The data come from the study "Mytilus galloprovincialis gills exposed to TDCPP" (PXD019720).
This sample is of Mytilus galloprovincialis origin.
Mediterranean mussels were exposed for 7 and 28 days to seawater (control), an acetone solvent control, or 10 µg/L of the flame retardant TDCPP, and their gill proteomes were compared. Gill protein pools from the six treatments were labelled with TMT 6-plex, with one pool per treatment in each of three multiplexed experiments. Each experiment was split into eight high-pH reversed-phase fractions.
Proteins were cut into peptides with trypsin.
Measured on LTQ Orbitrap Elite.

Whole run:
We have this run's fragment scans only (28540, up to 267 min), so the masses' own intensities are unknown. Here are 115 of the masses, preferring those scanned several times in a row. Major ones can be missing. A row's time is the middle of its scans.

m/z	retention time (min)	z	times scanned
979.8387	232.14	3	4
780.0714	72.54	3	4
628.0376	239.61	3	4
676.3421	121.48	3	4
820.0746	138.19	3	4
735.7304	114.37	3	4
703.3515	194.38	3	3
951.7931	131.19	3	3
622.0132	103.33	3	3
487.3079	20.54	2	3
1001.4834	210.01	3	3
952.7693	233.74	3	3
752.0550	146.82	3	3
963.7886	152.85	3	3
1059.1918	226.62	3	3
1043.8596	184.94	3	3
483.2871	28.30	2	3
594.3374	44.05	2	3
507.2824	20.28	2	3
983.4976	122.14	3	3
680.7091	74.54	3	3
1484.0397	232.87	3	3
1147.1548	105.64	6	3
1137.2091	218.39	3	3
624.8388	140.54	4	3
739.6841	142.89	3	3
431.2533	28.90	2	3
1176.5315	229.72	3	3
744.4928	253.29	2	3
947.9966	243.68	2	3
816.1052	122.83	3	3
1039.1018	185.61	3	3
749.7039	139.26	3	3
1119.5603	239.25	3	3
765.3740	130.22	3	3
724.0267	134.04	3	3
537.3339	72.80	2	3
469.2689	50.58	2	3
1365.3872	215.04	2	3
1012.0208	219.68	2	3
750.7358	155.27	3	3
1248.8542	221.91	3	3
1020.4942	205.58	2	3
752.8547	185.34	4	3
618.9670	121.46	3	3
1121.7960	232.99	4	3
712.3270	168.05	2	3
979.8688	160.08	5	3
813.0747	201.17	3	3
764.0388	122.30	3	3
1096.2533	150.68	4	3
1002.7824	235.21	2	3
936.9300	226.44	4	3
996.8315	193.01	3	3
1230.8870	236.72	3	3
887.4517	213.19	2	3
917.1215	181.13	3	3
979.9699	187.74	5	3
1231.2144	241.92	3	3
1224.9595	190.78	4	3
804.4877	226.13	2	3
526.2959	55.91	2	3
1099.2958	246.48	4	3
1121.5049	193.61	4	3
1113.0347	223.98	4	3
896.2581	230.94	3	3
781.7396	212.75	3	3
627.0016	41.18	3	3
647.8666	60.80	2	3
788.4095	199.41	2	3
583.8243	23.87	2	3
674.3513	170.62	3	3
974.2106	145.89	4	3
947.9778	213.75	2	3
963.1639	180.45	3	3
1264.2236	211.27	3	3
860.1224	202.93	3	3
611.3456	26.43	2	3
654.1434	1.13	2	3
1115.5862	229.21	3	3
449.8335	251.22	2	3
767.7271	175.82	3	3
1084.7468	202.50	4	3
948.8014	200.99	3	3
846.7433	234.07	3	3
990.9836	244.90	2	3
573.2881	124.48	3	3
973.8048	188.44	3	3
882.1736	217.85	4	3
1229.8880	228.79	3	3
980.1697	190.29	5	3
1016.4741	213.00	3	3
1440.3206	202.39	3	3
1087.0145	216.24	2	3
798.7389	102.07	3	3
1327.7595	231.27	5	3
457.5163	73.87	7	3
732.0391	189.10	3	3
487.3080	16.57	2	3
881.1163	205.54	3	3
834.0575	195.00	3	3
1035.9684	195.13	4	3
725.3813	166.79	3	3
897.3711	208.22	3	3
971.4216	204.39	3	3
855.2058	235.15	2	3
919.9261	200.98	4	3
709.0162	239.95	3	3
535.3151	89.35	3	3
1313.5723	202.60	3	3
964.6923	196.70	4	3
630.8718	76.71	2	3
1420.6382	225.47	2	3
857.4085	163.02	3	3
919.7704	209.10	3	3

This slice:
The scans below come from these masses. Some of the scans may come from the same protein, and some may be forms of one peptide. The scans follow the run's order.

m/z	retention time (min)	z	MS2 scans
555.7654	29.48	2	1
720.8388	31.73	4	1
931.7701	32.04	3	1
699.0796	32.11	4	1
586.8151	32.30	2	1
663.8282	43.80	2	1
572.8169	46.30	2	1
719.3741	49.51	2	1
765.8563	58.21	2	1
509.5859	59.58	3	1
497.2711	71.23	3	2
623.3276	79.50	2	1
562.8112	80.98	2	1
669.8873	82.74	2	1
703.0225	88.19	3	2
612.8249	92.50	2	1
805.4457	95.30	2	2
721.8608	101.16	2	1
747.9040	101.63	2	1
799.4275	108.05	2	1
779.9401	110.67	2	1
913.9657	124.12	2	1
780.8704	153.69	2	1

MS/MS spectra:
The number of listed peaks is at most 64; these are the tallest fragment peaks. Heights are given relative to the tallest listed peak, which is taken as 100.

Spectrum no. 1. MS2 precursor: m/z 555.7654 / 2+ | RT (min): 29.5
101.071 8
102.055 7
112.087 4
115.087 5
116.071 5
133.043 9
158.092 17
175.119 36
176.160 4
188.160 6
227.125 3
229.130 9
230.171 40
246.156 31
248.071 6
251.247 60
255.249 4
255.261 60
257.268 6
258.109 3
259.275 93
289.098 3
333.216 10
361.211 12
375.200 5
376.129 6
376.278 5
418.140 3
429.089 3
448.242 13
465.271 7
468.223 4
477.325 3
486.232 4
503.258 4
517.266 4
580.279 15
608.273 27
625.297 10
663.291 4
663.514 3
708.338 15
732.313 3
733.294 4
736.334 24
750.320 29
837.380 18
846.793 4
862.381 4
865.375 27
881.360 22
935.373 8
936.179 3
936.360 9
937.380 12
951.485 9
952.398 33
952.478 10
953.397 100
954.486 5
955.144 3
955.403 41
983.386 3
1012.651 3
Sequence: (+229.16)-MSC(+57.02)QEAR
Est. probability: 99%
From: DUF4476 domain-containing protein (MGAL_10B066560, A0A8B6H7A5)
Matched peaks: 101.071 = imm(Q), 102.055 = imm(E), 112.087 = imm(R-NH3), 133.043 = imm(C(cam)), 158.092 = y1-NH3, 175.119 = y1, 229.130 = y2-NH3, 230.171 = intact tag, 246.156 = y2, 333.216 = a1, 361.211 = b1, 375.200 = y3, 376.129 = int SC(+57.02)Q, 418.140 = int C(+57.02)QE, 448.242 = b2, 486.232 = y4-NH3, 503.258 = y4, 580.279 = a3, 608.273 = b3, 663.291 = y5, 708.338 = a4, 732.313 = y6-H2O, 733.294 = y6-NH3, 736.334 = b4, 750.320 = y6, 837.380 = a5, 865.375 = b5

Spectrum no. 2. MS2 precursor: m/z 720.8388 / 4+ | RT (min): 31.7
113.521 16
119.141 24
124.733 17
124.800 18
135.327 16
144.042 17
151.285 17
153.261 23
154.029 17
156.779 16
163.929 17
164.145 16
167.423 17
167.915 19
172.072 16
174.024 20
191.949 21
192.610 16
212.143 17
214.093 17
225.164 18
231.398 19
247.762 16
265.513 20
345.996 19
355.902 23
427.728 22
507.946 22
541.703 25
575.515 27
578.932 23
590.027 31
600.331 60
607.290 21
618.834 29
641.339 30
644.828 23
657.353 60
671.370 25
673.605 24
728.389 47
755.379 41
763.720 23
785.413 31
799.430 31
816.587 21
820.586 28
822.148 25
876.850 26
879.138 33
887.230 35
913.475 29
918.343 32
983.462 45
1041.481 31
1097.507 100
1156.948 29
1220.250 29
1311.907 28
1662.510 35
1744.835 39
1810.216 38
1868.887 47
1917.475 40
Sequence: (+229.16)-GQGAGAGAGTGGGGGQGGGGQGGGGGGGGGGPPQRS
Est. probability: 60%
From: 40S ribosomal protein S26 (MGAL_10B021156, A0A8B6EK07), if the peptide is right
Matched peaks: 172.072 = int GGG, 600.331 = b5, 641.339 = y6, 671.370 = b6, 728.389 = b7, 755.379 = y8, 799.430 = b8, 983.462 = y12, 1097.507 = y14

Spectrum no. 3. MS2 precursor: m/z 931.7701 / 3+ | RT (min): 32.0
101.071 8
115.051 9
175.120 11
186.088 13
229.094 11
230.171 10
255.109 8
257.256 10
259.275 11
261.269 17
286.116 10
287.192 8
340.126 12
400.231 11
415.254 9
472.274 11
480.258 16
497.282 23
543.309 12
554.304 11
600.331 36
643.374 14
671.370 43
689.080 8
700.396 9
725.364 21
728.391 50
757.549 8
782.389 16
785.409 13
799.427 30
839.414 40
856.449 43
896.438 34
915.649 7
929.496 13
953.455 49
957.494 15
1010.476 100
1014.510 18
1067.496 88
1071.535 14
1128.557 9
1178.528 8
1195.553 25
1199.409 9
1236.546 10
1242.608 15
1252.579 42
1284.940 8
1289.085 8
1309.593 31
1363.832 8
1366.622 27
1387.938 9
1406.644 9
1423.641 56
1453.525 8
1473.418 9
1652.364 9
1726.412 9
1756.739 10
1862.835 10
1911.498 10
Sequence: (+229.16)-GQGAGAGAGTGGGGGQGGGGQGGGGGGGGGGPPQR
Est. probability: 99%
From: 40S ribosomal protein S26 (MGAL_10B021156, A0A8B6EK07)
Matched peaks: 101.071 = imm(Q), 115.051 = int GG, 175.120 = y1, 186.088 = int QG, 229.094 = int GGGG, 230.171 = intact tag, 287.192 = b1, 400.231 = y3, 415.254 = b2, 472.274 = b3, 480.258 = y4-NH3, 497.282 = y4, 543.309 = b4, 554.304 = y5, 600.331 = b5, 643.374 = a6, 671.370 = b6, 700.396 = a7, 725.364 = y8, 728.391 = b7, 782.389 = y9, 799.427 = b8, 839.414 = y10, 856.449 = b9, 896.438 = y11, 929.496 = a10, 953.455 = y12, 957.494 = b10, 1010.476 = y13, 1014.510 = b11, 1067.496 = y14, 1071.535 = b12, 1128.557 = b13, 1178.528 = y15-NH3, 1195.553 = y15, 1242.608 = b15, 1252.579 = y16, 1309.593 = y17, 1366.622 = y18, 1423.641 = y19

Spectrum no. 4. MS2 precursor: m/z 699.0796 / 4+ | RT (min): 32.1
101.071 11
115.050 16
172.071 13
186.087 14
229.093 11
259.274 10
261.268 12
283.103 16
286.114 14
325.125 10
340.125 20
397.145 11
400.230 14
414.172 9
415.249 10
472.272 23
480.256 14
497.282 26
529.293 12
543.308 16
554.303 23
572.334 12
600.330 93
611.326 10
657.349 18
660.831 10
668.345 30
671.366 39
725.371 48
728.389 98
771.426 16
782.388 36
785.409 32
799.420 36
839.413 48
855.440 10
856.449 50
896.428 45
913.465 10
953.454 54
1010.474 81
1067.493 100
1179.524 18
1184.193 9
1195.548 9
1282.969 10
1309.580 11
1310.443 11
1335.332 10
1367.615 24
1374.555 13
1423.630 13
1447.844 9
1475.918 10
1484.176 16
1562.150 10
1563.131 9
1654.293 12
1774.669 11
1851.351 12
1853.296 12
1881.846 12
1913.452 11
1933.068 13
Same neutral mass as scan 3, in a different charge state and at about the same time. The peaks in common include that scan's y10, y11, y12, y13, y14, y15, y17 and y19.
Sequence: (+229.16)-GQGAGAGAGTGGGGGQGGGGQGGGGGGGGGGPPQR
Est. probability: 99%
From: 40S ribosomal protein S26 (MGAL_10B021156, A0A8B6EK07)
Matched peaks: 101.071 = imm(Q), 115.050 = int GG, 172.071 = int GGG, 186.087 = int QG, 229.093 = int GGGG, 400.230 = y3, 415.249 = b2, 472.272 = b3, 480.256 = y4-NH3, 497.282 = y4, 543.308 = b4, 554.303 = y5, 572.334 = a5, 600.330 = b5, 611.326 = y6, 668.345 = y7, 671.366 = b6, 725.371 = y8, 728.389 = b7, 771.426 = a8, 782.388 = y9, 799.420 = b8, 839.413 = y10, 856.449 = b9, 896.428 = y11, 953.454 = y12, 1010.474 = y13, 1067.493 = y14, 1195.548 = y15, 1309.580 = y17, 1423.630 = y19

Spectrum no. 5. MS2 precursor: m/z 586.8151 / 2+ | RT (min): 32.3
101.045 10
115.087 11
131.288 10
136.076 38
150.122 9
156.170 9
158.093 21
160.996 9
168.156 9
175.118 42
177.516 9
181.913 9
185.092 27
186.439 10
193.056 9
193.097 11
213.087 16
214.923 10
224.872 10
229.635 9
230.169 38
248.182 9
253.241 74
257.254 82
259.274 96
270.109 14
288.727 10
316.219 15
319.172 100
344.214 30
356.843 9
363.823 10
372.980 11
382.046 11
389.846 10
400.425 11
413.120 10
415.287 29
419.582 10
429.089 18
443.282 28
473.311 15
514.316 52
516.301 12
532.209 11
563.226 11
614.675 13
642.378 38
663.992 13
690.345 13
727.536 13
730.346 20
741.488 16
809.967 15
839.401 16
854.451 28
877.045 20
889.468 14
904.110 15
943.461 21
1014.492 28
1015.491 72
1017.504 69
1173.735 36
Sequence: (+229.16)-NVAQPDGSR
Est. probability: 70%
From: G domain-containing protein (MGAL_10B012670, A0A8B6E0T8), if the peptide is right
Matched peaks: 158.093 = y1-NH3, 175.118 = y1, 230.169 = intact tag, 270.109 = int PDG, 316.219 = a1, 319.172 = y3, 344.214 = b1, 415.287 = a2, 443.282 = b2, 514.316 = b3, 642.378 = b4, 730.346 = y7, 854.451 = b6

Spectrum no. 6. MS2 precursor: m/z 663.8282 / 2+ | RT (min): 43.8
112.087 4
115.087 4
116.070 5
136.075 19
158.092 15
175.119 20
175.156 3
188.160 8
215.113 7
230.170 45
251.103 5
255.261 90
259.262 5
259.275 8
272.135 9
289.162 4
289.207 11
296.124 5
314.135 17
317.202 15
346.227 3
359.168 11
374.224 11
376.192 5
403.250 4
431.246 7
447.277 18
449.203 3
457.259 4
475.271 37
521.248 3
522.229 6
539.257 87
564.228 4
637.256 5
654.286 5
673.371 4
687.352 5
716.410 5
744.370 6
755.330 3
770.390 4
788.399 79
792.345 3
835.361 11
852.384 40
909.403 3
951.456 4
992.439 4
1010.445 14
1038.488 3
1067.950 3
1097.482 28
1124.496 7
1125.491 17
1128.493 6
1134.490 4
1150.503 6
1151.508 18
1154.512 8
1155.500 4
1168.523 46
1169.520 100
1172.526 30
Sequence: (+229.16)-SGTPTDYSGGR
Est. probability: 99%
From: a variant or close relative of Protein disulfide-isomerase (MGAL_10B011470, A0A8B6EJ02)
Matched peaks: 112.087 = imm(R-NH3), 136.075 = imm(Y), 158.092 = y1-NH3, 175.119 = y1, 215.113 = y2-NH3, 230.170 = intact tag, 251.103 = int YS, 272.135 = y3-NH3, 289.162 = y3, 289.207 = a1, 296.124 = int PTD-H2O, 314.135 = int PTD, 317.202 = b1, 346.227 = a2, 359.168 = y4-NH3, 374.224 = b2, 376.192 = y4, 447.277 = a3, 457.259 = b3-H2O, 475.271 = b3, 521.248 = y5-H2O, 522.229 = y5-NH3, 539.257 = y5, 564.228 = int PTDYS, 637.256 = y6-NH3, 654.286 = y6, 673.371 = b5, 755.330 = y7, 770.390 = b6-H2O, 788.399 = b6, 835.361 = y8-NH3, 852.384 = y8, 951.456 = b7, 992.439 = y10-H2O, 1010.445 = y10, 1038.488 = b8

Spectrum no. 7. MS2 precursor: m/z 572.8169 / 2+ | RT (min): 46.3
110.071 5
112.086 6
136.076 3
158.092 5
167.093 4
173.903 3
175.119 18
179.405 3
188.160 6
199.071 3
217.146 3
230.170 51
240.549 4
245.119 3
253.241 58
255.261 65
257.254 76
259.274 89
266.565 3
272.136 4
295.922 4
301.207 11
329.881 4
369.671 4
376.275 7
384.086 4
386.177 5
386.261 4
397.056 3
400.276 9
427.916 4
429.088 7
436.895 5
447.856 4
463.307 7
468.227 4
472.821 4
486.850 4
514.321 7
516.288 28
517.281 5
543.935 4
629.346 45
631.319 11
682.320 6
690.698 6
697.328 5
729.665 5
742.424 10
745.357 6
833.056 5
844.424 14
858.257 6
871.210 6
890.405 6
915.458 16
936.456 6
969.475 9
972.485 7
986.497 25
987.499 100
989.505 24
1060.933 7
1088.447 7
Sequence: (+229.16)-AVNDLNNR
Est. probability: 99%
From: Splicing factor U2AF 35 kDa subunit (MGAL_10B018936, A0A8B6ECS1)
Matched peaks: 112.086 = imm(R-NH3), 158.092 = y1-NH3, 175.119 = y1, 230.170 = intact tag, 272.136 = y2-NH3, 301.207 = b1, 386.177 = y3-NH3, 400.276 = b2, 514.321 = b3, 516.288 = y4, 629.346 = b4, 631.319 = y5, 742.424 = b5, 745.357 = y6, 844.424 = y7

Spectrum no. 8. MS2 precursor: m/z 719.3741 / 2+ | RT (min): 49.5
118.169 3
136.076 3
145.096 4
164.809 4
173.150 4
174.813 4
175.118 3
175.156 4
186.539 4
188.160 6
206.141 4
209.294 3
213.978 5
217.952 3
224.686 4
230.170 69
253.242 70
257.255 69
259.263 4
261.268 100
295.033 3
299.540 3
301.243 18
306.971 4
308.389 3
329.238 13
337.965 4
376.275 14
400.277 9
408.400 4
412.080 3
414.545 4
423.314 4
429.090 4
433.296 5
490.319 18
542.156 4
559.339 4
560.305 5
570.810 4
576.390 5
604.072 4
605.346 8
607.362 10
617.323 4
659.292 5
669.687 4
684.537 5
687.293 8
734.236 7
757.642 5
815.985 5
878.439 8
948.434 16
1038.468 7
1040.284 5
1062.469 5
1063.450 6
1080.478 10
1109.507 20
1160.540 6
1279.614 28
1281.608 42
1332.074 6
Sequence: (+229.16)-VAC(+57.02)GSEDNK(+229.16)
Est. probability: 99%
From: RRM domain-containing protein (MGAL_10B048552, A0A8B6E7S3)
Matched peaks: 230.170 = intact tag, 301.243 = a1, 329.238 = b1, 376.275 = y1, 400.277 = b2, 490.319 = y2, 560.305 = b3, 605.346 = y3, 617.323 = b4, 878.439 = y6, 948.434 = b7, 1038.468 = y7, 1062.469 = b8, 1109.507 = y8

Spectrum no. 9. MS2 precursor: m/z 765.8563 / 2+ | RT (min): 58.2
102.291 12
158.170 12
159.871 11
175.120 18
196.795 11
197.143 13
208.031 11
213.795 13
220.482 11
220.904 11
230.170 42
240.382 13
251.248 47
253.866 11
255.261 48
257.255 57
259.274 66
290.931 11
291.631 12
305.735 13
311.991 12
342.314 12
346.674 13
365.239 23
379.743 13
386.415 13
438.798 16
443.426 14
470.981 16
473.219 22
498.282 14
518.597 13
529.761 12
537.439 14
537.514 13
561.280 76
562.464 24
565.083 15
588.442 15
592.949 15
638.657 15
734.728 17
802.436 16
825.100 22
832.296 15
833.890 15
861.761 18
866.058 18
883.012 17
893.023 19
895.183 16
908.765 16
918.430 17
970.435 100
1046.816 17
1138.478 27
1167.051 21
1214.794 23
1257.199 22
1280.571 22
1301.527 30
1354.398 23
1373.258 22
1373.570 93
Sequence: (+229.16)-YNSSSSDAPSMR
Est. probability: 40%
From: A-kinase anchor protein 2 C-terminal domain-containing protein (MGAL_10B064131, A0A8B6H5M6), if the peptide is right
Matched peaks: 175.120 = y1, 230.170 = intact tag, 365.239 = a1, 473.219 = y4-NH3, 561.280 = y5, 970.435 = b7, 1138.478 = y11

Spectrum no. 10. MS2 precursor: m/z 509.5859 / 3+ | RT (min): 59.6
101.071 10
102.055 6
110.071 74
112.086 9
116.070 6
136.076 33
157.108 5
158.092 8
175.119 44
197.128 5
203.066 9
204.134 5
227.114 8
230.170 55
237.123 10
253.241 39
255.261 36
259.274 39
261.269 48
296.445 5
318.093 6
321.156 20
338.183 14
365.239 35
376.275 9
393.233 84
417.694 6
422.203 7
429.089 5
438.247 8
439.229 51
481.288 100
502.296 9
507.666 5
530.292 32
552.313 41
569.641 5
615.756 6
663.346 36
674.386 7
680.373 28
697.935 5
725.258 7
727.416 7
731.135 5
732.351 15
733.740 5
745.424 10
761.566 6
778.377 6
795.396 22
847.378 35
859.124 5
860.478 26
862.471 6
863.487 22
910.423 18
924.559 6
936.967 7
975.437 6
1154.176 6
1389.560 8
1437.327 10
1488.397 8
Sequence: (+229.16)-YHSDDQLTYR
Est. probability: 99%
From: Transmembrane 9 superfamily member (MGAL_10B019171, A0A8B6BSY8)
Matched peaks: 101.071 = imm(Q), 110.071 = imm(H), 112.086 = imm(R-NH3), 136.076 = imm(Y), 157.108 = y1-H2O, 158.092 = y1-NH3, 175.119 = y1, 203.066 = int SD, 230.170 = intact tag, 318.093 = int SDD, 321.156 = y2-NH3, 338.183 = y2, 365.239 = a1, 393.233 = b1, 422.203 = y3-NH3, 439.229 = y3, 502.296 = a2, 530.292 = b2, 552.313 = y4, 663.346 = y5-NH3, 680.373 = y5, 732.351 = b4, 778.377 = y6-NH3, 795.396 = y6, 847.378 = b5, 910.423 = y7, 975.437 = b6

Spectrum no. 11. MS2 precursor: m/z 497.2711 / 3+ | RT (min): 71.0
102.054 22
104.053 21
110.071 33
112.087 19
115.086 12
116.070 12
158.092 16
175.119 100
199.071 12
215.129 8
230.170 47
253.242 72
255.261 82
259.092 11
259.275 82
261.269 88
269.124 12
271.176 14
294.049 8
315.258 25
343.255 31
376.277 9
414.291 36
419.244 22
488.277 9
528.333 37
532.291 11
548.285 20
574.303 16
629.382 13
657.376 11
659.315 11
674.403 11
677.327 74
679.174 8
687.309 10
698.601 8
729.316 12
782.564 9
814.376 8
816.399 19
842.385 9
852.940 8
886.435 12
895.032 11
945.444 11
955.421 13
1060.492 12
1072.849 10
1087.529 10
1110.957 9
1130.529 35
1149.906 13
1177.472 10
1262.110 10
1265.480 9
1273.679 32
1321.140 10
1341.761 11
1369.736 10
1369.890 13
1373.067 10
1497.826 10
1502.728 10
Sequence: (+229.16)-LANEREEMLR
Est. probability: 99%
From: A-kinase anchor protein 2 C-terminal domain-containing protein (MGAL_10B064131, A0A8B6H5M6)
Matched peaks: 102.054 = imm(E), 104.053 = imm(M), 112.087 = imm(R-NH3), 158.092 = y1-NH3, 175.119 = y1, 230.170 = intact tag, 271.176 = y2-NH3, 315.258 = a1, 343.255 = b1, 414.291 = b2, 419.244 = y3, 528.333 = b3, 548.285 = y4, 629.382 = a4, 657.376 = b4, 659.315 = y5-H2O, 677.327 = y5, 816.399 = y6-NH3, 945.444 = y7-NH3, 1130.529 = y9-NH3

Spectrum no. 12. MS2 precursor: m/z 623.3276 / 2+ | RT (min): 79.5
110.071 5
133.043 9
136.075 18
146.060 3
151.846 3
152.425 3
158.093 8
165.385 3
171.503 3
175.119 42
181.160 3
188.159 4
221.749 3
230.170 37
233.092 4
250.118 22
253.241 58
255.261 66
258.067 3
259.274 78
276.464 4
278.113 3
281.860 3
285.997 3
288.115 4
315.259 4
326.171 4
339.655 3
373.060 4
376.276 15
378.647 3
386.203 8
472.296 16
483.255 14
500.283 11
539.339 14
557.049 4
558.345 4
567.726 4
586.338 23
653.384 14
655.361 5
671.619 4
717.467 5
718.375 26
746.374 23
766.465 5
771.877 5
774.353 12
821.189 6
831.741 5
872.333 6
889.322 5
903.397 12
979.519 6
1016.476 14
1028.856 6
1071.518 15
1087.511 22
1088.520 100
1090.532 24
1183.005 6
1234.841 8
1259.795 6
Sequence: (+229.16)-LENC(+57.02)PLDR
Est. probability: 80%
From: Ciliogenesis-associated TTC17-interacting protein (MGAL_10B050850, A0A8B6ELN6), if the peptide is right
Matched peaks: 133.043 = imm(C(cam)), 158.093 = y1-NH3, 175.119 = y1, 230.170 = intact tag, 315.259 = a1, 326.171 = int PLD, 386.203 = y3-NH3, 472.296 = b2, 483.255 = y4-NH3, 500.283 = y4, 558.345 = a3, 586.338 = b3, 718.375 = a4, 746.374 = b4, 774.353 = y6, 903.397 = y7

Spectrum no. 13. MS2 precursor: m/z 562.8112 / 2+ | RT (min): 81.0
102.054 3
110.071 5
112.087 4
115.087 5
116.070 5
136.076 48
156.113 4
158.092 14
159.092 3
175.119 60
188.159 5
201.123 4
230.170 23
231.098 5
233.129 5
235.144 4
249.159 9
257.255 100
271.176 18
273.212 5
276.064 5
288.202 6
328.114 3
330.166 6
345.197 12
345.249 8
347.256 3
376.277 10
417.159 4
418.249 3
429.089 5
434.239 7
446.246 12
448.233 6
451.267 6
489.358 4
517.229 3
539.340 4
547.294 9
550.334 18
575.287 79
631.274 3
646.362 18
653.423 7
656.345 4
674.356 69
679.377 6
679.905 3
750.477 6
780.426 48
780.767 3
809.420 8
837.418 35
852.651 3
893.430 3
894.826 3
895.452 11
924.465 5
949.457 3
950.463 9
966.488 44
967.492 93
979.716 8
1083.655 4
Sequence: (+229.16)-DTEVYLR
Est. probability: 99%
From: Putative C1q domain containing protein MgC1q64 (MgC1q64, F0V4A1)
Matched peaks: 102.054 = imm(E), 112.087 = imm(R-NH3), 136.076 = imm(Y), 158.092 = y1-NH3, 175.119 = y1, 230.170 = intact tag, 231.098 = int TE, 271.176 = y2-NH3, 288.202 = y2, 330.166 = int TEV, 345.197 = b1, 418.249 = a2, 434.239 = y3-NH3, 446.246 = b2, 451.267 = y3, 547.294 = a3, 550.334 = y4, 575.287 = b3, 646.362 = a4, 656.345 = b4-H2O, 674.356 = b4, 679.377 = y5, 780.426 = y6, 809.420 = a5, 837.418 = b5

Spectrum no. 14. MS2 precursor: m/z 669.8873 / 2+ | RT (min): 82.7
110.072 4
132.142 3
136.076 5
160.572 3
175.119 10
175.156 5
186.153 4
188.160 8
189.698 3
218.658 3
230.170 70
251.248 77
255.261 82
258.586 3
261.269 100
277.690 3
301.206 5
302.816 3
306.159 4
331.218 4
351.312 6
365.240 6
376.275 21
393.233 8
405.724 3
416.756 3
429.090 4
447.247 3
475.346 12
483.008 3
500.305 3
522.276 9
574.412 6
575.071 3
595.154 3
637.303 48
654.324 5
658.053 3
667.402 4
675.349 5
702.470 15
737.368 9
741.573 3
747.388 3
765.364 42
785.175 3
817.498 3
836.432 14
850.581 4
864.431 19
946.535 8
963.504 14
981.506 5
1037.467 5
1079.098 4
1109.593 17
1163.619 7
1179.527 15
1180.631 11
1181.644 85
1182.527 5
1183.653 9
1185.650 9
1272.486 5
Sequence: (+229.16)-YEDQVVK(+229.16)
Est. probability: 99%
From: NADH dehydrogenase [ubiquinone] 1 alpha subcomplex subunit 7 (MGAL_10B058438, A0A8B6FLR3)
Matched peaks: 136.076 = imm(Y), 230.170 = intact tag, 365.240 = a1, 376.275 = y1, 393.233 = b1, 475.346 = y2, 522.276 = b2, 574.412 = y3, 637.303 = b3, 702.470 = y4, 737.368 = a4, 765.364 = b4, 817.498 = y5, 836.432 = a5, 864.431 = b5, 946.535 = y6, 963.504 = b6

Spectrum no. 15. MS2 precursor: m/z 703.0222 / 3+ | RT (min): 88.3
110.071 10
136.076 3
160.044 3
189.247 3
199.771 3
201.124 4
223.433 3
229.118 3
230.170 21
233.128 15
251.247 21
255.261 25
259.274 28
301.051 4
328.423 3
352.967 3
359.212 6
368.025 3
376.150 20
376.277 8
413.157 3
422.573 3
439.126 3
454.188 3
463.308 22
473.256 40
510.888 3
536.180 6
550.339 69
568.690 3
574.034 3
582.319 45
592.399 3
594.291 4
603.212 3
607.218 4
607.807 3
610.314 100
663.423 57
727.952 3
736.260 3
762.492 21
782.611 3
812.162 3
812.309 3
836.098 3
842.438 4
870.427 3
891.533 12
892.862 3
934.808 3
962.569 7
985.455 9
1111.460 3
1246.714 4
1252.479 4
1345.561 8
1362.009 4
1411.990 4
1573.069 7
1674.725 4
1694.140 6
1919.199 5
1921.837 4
Sequence: (+229.16)-ENHPYDC(+57.02)AEVISSK(+229.16)
Est. probability: 99%
From: Periplasmic divalent cation tolerance protein (MGAL_10B025491, A0A8B6HSX7)
Matched peaks: 110.071 = imm(H), 136.076 = imm(Y), 201.124 = int IS, 229.118 = int EV, 230.170 = intact tag, 359.212 = b1, 376.150 = int PYD, 376.277 = y1, 439.126 = int YDC(+57.02), 463.308 = y2, 473.256 = b2, 536.180 = int PYDC(+57.02), 550.339 = y3, 582.319 = a3, 607.218 = int PYDC(+57.02)A, 610.314 = b3, 663.423 = y4, 736.260 = int PYDC(+57.02)AE, 762.492 = y5, 842.438 = a5, 870.427 = b5, 891.533 = y6, 962.569 = y7, 985.455 = b6, 1345.561 = b9

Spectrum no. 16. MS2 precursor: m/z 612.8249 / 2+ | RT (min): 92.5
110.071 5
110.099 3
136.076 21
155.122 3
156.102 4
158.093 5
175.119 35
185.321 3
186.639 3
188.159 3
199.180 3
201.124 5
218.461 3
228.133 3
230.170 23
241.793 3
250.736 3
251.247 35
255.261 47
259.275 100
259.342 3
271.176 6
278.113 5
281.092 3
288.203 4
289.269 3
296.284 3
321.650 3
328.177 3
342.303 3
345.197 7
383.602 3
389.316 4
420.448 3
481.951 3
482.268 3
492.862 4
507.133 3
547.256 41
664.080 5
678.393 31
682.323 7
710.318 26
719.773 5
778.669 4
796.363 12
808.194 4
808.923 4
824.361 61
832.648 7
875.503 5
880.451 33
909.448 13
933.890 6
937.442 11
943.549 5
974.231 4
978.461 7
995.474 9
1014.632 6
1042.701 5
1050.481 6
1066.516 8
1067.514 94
Sequence: (+229.16)-DSDYNLIR
Est. probability: 98%
From: Uncharacterized protein (MGAL_10B072390, A0A8B6DP45)
Matched peaks: 136.076 = imm(Y), 158.093 = y1-NH3, 175.119 = y1, 230.170 = intact tag, 271.176 = y2-NH3, 288.203 = y2, 345.197 = b1, 547.256 = b3, 678.393 = y5, 682.323 = a4, 710.318 = b4, 796.363 = a5, 824.361 = b5, 880.451 = y7, 909.448 = a6, 937.442 = b6

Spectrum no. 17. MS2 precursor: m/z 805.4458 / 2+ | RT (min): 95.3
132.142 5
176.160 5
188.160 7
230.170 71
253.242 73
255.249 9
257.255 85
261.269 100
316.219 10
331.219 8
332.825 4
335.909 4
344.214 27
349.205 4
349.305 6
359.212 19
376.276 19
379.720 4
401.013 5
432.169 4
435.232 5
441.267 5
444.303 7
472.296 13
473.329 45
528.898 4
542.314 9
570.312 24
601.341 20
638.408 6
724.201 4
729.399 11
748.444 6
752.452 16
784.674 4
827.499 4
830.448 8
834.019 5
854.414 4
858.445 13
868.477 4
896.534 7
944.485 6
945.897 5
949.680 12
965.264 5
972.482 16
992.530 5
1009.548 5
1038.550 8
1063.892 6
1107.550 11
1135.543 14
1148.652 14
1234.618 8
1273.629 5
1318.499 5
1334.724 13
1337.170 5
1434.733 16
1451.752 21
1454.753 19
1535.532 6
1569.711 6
Sequence: (+229.16)-ELEQENYVK(+229.16)
Est. probability: 99%
From: Uncharacterized protein (MGAL_10B007446, A0A8B6CXF7)
Matched peaks: 230.170 = intact tag, 331.219 = a1, 359.212 = b1, 376.276 = y1, 444.303 = a2, 472.296 = b2, 601.341 = b3, 638.408 = y3, 729.399 = b4, 752.452 = y4, 830.448 = a5, 858.445 = b5, 944.485 = a6, 972.482 = b6, 992.530 = y6-NH3, 1009.548 = y6, 1107.550 = a7, 1135.543 = b7, 1234.618 = b8

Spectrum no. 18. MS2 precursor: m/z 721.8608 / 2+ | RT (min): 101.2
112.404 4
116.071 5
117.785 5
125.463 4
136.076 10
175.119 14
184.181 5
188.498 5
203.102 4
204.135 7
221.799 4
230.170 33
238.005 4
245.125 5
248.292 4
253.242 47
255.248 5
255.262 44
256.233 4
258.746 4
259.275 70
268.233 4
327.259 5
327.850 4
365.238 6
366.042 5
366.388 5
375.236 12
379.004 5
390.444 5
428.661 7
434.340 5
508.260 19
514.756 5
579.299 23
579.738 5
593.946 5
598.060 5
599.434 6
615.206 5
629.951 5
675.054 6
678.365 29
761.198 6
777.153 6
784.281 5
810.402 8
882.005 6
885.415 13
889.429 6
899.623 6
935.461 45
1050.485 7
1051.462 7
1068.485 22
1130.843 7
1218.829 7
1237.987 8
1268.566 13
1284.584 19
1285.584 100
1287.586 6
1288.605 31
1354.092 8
Sequence: (+229.16)-YDAVC(+57.02)TELSR
Est. probability: 90%
From: Uncharacterized protein (MGAL_10B026303, A0A8B6DHB8)
Matched peaks: 136.076 = imm(Y), 175.119 = y1, 230.170 = intact tag, 245.125 = y2-NH3, 365.238 = a1, 375.236 = y3, 508.260 = b2, 579.299 = b3, 678.365 = b4, 935.461 = y8, 1050.485 = y9, 1068.485 = b7

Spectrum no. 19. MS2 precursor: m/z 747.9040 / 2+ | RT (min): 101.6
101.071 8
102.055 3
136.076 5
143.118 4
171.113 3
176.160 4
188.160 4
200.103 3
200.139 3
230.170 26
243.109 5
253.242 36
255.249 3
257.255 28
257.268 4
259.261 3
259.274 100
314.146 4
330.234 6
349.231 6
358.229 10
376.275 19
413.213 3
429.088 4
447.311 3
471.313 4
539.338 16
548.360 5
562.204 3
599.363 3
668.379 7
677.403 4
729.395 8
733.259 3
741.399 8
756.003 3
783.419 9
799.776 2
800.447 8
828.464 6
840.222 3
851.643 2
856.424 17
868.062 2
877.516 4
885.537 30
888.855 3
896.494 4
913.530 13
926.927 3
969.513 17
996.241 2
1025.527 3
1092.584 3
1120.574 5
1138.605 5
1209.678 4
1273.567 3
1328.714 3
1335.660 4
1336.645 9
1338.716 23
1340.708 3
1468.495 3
Sequence: VAQNILDSDYK(+229.16)
Est. probability: 99%
From: ATP synthase subunit gamma (MGAL_10B036546, A0A8B6GU32)
Matched peaks: 101.071 = imm(Q), 136.076 = imm(Y), 143.118 = a2, 171.113 = b2, 230.170 = intact tag, 376.275 = y1, 413.213 = b4, 539.338 = y2, 741.399 = y4, 856.424 = y5, 969.513 = y6

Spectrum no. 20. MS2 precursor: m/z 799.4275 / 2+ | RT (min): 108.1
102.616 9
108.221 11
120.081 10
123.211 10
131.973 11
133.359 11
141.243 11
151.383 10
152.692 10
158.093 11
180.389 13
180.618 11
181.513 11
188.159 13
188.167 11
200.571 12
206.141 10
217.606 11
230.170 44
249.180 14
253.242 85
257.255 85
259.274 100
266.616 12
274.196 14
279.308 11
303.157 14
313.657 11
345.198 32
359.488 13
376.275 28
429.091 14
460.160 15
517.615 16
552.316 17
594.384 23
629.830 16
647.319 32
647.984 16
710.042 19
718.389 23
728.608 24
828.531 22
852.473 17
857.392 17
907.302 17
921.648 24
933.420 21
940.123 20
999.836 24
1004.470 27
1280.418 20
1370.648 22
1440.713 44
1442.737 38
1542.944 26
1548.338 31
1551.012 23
Sequence: (+229.16)-DSTNVEEAFK(+229.16)
Est. probability: 90%
From: small monomeric GTPase (MGAL_10B053069, A0A8B6CKI6)
Matched peaks: 120.081 = imm(F), 230.170 = intact tag, 345.198 = b1, 376.275 = y1, 594.384 = y3, 647.319 = b4, 852.473 = y5, 1004.470 = b7

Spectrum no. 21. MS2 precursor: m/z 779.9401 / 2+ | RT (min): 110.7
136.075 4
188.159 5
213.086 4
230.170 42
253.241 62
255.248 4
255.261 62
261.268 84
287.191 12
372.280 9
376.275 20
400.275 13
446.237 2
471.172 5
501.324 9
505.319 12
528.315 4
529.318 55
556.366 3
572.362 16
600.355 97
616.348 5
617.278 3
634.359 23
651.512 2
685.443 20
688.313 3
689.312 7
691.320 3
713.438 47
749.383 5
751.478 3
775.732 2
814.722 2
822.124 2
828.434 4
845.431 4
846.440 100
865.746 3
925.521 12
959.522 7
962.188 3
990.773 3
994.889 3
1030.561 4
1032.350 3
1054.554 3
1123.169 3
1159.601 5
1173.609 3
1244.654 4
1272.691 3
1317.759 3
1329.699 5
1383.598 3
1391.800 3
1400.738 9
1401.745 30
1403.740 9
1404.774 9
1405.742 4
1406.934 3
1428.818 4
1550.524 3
Sequence: (+229.16)-GLEAIPDEEK(+229.16)
Est. probability: 99%
From: NADH dehydrogenase [ubiquinone] 1 alpha subcomplex subunit 1 (MGAL_10B052905, A0A8B6F900)
Matched peaks: 213.086 = int PD, 230.170 = intact tag, 287.191 = b1, 372.280 = a2, 376.275 = y1, 400.275 = b2, 471.172 = int PDEE, 501.324 = a3, 505.319 = y2, 529.318 = b3, 572.362 = a4, 600.355 = b4, 616.348 = y3-H2O, 634.359 = y3, 685.443 = a5, 713.438 = b5, 749.383 = y4, 828.434 = y5-H2O, 846.440 = y5, 925.521 = b7, 959.522 = y6, 1030.561 = y7, 1054.554 = b8, 1159.601 = y8, 1272.691 = y9

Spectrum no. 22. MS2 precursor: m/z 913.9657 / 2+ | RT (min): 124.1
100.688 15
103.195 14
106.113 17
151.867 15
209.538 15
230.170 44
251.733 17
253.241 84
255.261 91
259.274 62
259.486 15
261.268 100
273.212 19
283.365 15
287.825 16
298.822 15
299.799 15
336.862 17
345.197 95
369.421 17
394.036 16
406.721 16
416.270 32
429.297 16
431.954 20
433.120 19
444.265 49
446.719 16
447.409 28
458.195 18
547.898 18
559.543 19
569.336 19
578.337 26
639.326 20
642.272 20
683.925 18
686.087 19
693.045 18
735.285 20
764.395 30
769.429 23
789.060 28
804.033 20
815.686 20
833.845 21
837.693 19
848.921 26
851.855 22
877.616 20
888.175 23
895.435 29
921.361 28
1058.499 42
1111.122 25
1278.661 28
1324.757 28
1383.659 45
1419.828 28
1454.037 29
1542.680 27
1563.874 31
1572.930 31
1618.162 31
Sequence: (+229.16)-DVPVEYMEGDSK(+229.16)
Est. probability: 99%
From: Protein TBATA (MGAL_10B048686, A0A8B6BVV3)
Matched peaks: 230.170 = intact tag, 345.197 = b1, 416.270 = a2, 444.265 = b2, 578.337 = y3, 764.395 = y5, 769.429 = b5, 895.435 = y6, 1058.499 = y7, 1383.659 = y10

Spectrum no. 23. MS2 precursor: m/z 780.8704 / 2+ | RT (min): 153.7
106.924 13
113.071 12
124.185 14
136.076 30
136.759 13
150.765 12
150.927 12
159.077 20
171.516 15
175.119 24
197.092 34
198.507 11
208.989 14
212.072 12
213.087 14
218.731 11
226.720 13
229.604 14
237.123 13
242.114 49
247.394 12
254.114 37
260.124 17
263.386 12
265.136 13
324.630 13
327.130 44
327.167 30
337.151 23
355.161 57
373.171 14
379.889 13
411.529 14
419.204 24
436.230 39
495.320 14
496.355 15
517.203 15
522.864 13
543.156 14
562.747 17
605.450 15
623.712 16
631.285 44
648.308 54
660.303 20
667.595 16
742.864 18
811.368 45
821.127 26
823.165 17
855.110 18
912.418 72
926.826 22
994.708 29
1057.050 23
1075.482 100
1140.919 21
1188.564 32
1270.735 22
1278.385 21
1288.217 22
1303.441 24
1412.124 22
Sequence: (+42.01)-ATGTLYTYPDNFR
Est. probability: 99%
From: Elongation factor 1-gamma (MGAL_10B038562, A0A8B6FH66)
Matched peaks: 136.076 = imm(Y), 159.077 = int TG, 175.119 = y1, 197.092 = b2-H2O, 213.087 = int PD, 242.114 = int TGT-H2O, 254.114 = b3-H2O, 260.124 = int TGT, 327.130 = int PDN, 355.161 = b4-H2O, 373.171 = b4, 419.204 = y3-NH3, 436.230 = y3, 631.285 = y5-NH3, 648.308 = y5, 811.368 = y6, 912.418 = y7, 1075.482 = y8, 1188.564 = y9

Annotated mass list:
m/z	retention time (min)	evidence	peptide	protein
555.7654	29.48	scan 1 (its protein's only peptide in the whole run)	(+229.16)-MSC(+57.02)QEAR	DUF4476 domain-containing protein (A0A8B6H7A5) (rests on one peptide)
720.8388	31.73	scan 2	(+229.16)-GQGAGAGAGTGGGGGQGGGGQGGGGGGGGGGPPQRS (uncertain)	40S ribosomal protein S26 (A0A8B6EK07), if the peptide is right
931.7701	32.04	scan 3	(+229.16)-GQGAGAGAGTGGGGGQGGGGQGGGGGGGGGGPPQR	40S ribosomal protein S26 (A0A8B6EK07)
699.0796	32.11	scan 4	(+229.16)-GQGAGAGAGTGGGGGQGGGGQGGGGGGGGGGPPQR	40S ribosomal protein S26 (A0A8B6EK07)
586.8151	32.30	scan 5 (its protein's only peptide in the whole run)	(+229.16)-NVAQPDGSR (uncertain)	G domain-containing protein (A0A8B6E0T8), if the peptide is right (rests on one peptide)
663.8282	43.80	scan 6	(+229.16)-SGTPTDYSGGR	a variant or close relative of Protein disulfide-isomerase (A0A8B6EJ02)
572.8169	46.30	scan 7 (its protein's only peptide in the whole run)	(+229.16)-AVNDLNNR	Splicing factor U2AF 35 kDa subunit (A0A8B6ECS1) (rests on one peptide)
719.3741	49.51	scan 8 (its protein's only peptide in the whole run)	(+229.16)-VAC(+57.02)GSEDNK(+229.16)	RRM domain-containing protein (A0A8B6E7S3) (rests on one peptide)
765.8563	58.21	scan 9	(+229.16)-YNSSSSDAPSMR (only a guess)	A-kinase anchor protein 2 C-terminal domain-containing protein (A0A8B6H5M6), if the peptide is right
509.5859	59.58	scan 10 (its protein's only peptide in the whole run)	(+229.16)-YHSDDQLTYR	Transmembrane 9 superfamily member (A0A8B6BSY8) (rests on one peptide)
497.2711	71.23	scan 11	(+229.16)-LANEREEMLR	A-kinase anchor protein 2 C-terminal domain-containing protein (A0A8B6H5M6)
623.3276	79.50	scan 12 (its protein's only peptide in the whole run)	(+229.16)-LENC(+57.02)PLDR (uncertain)	Ciliogenesis-associated TTC17-interacting protein (A0A8B6ELN6), if the peptide is right (rests on one peptide)
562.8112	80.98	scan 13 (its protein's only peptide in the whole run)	(+229.16)-DTEVYLR	MgC1q64 (rests on one peptide)
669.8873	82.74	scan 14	(+229.16)-YEDQVVK(+229.16)	NADH dehydrogenase [ubiquinone] 1 alpha subcomplex subunit 7 (A0A8B6FLR3)
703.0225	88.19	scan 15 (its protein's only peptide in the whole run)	(+229.16)-ENHPYDC(+57.02)AEVISSK(+229.16)	Periplasmic divalent cation tolerance protein (A0A8B6HSX7) (rests on one peptide)
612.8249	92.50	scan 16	(+229.16)-DSDYNLIR	Uncharacterized protein (A0A8B6DP45)
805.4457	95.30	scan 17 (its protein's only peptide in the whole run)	(+229.16)-ELEQENYVK(+229.16)	Uncharacterized protein (A0A8B6CXF7) (rests on one peptide)
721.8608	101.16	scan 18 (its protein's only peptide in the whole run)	(+229.16)-YDAVC(+57.02)TELSR	Uncharacterized protein (A0A8B6DHB8) (rests on one peptide)
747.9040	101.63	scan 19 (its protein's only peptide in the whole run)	VAQNILDSDYK(+229.16)	ATP synthase subunit gamma (A0A8B6GU32) (rests on one peptide)
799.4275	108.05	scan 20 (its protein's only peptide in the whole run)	(+229.16)-DSTNVEEAFK(+229.16)	small monomeric GTPase (A0A8B6CKI6) (rests on one peptide)
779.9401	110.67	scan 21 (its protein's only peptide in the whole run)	(+229.16)-GLEAIPDEEK(+229.16)	NADH dehydrogenase [ubiquinone] 1 alpha subcomplex subunit 1 (A0A8B6F900) (rests on one peptide)
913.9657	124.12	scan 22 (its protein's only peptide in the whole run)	(+229.16)-DVPVEYMEGDSK(+229.16)	Protein TBATA (A0A8B6BVV3) (rests on one peptide)
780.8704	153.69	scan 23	(+42.01)-ATGTLYTYPDNFR	Elongation factor 1-gamma (A0A8B6FH66)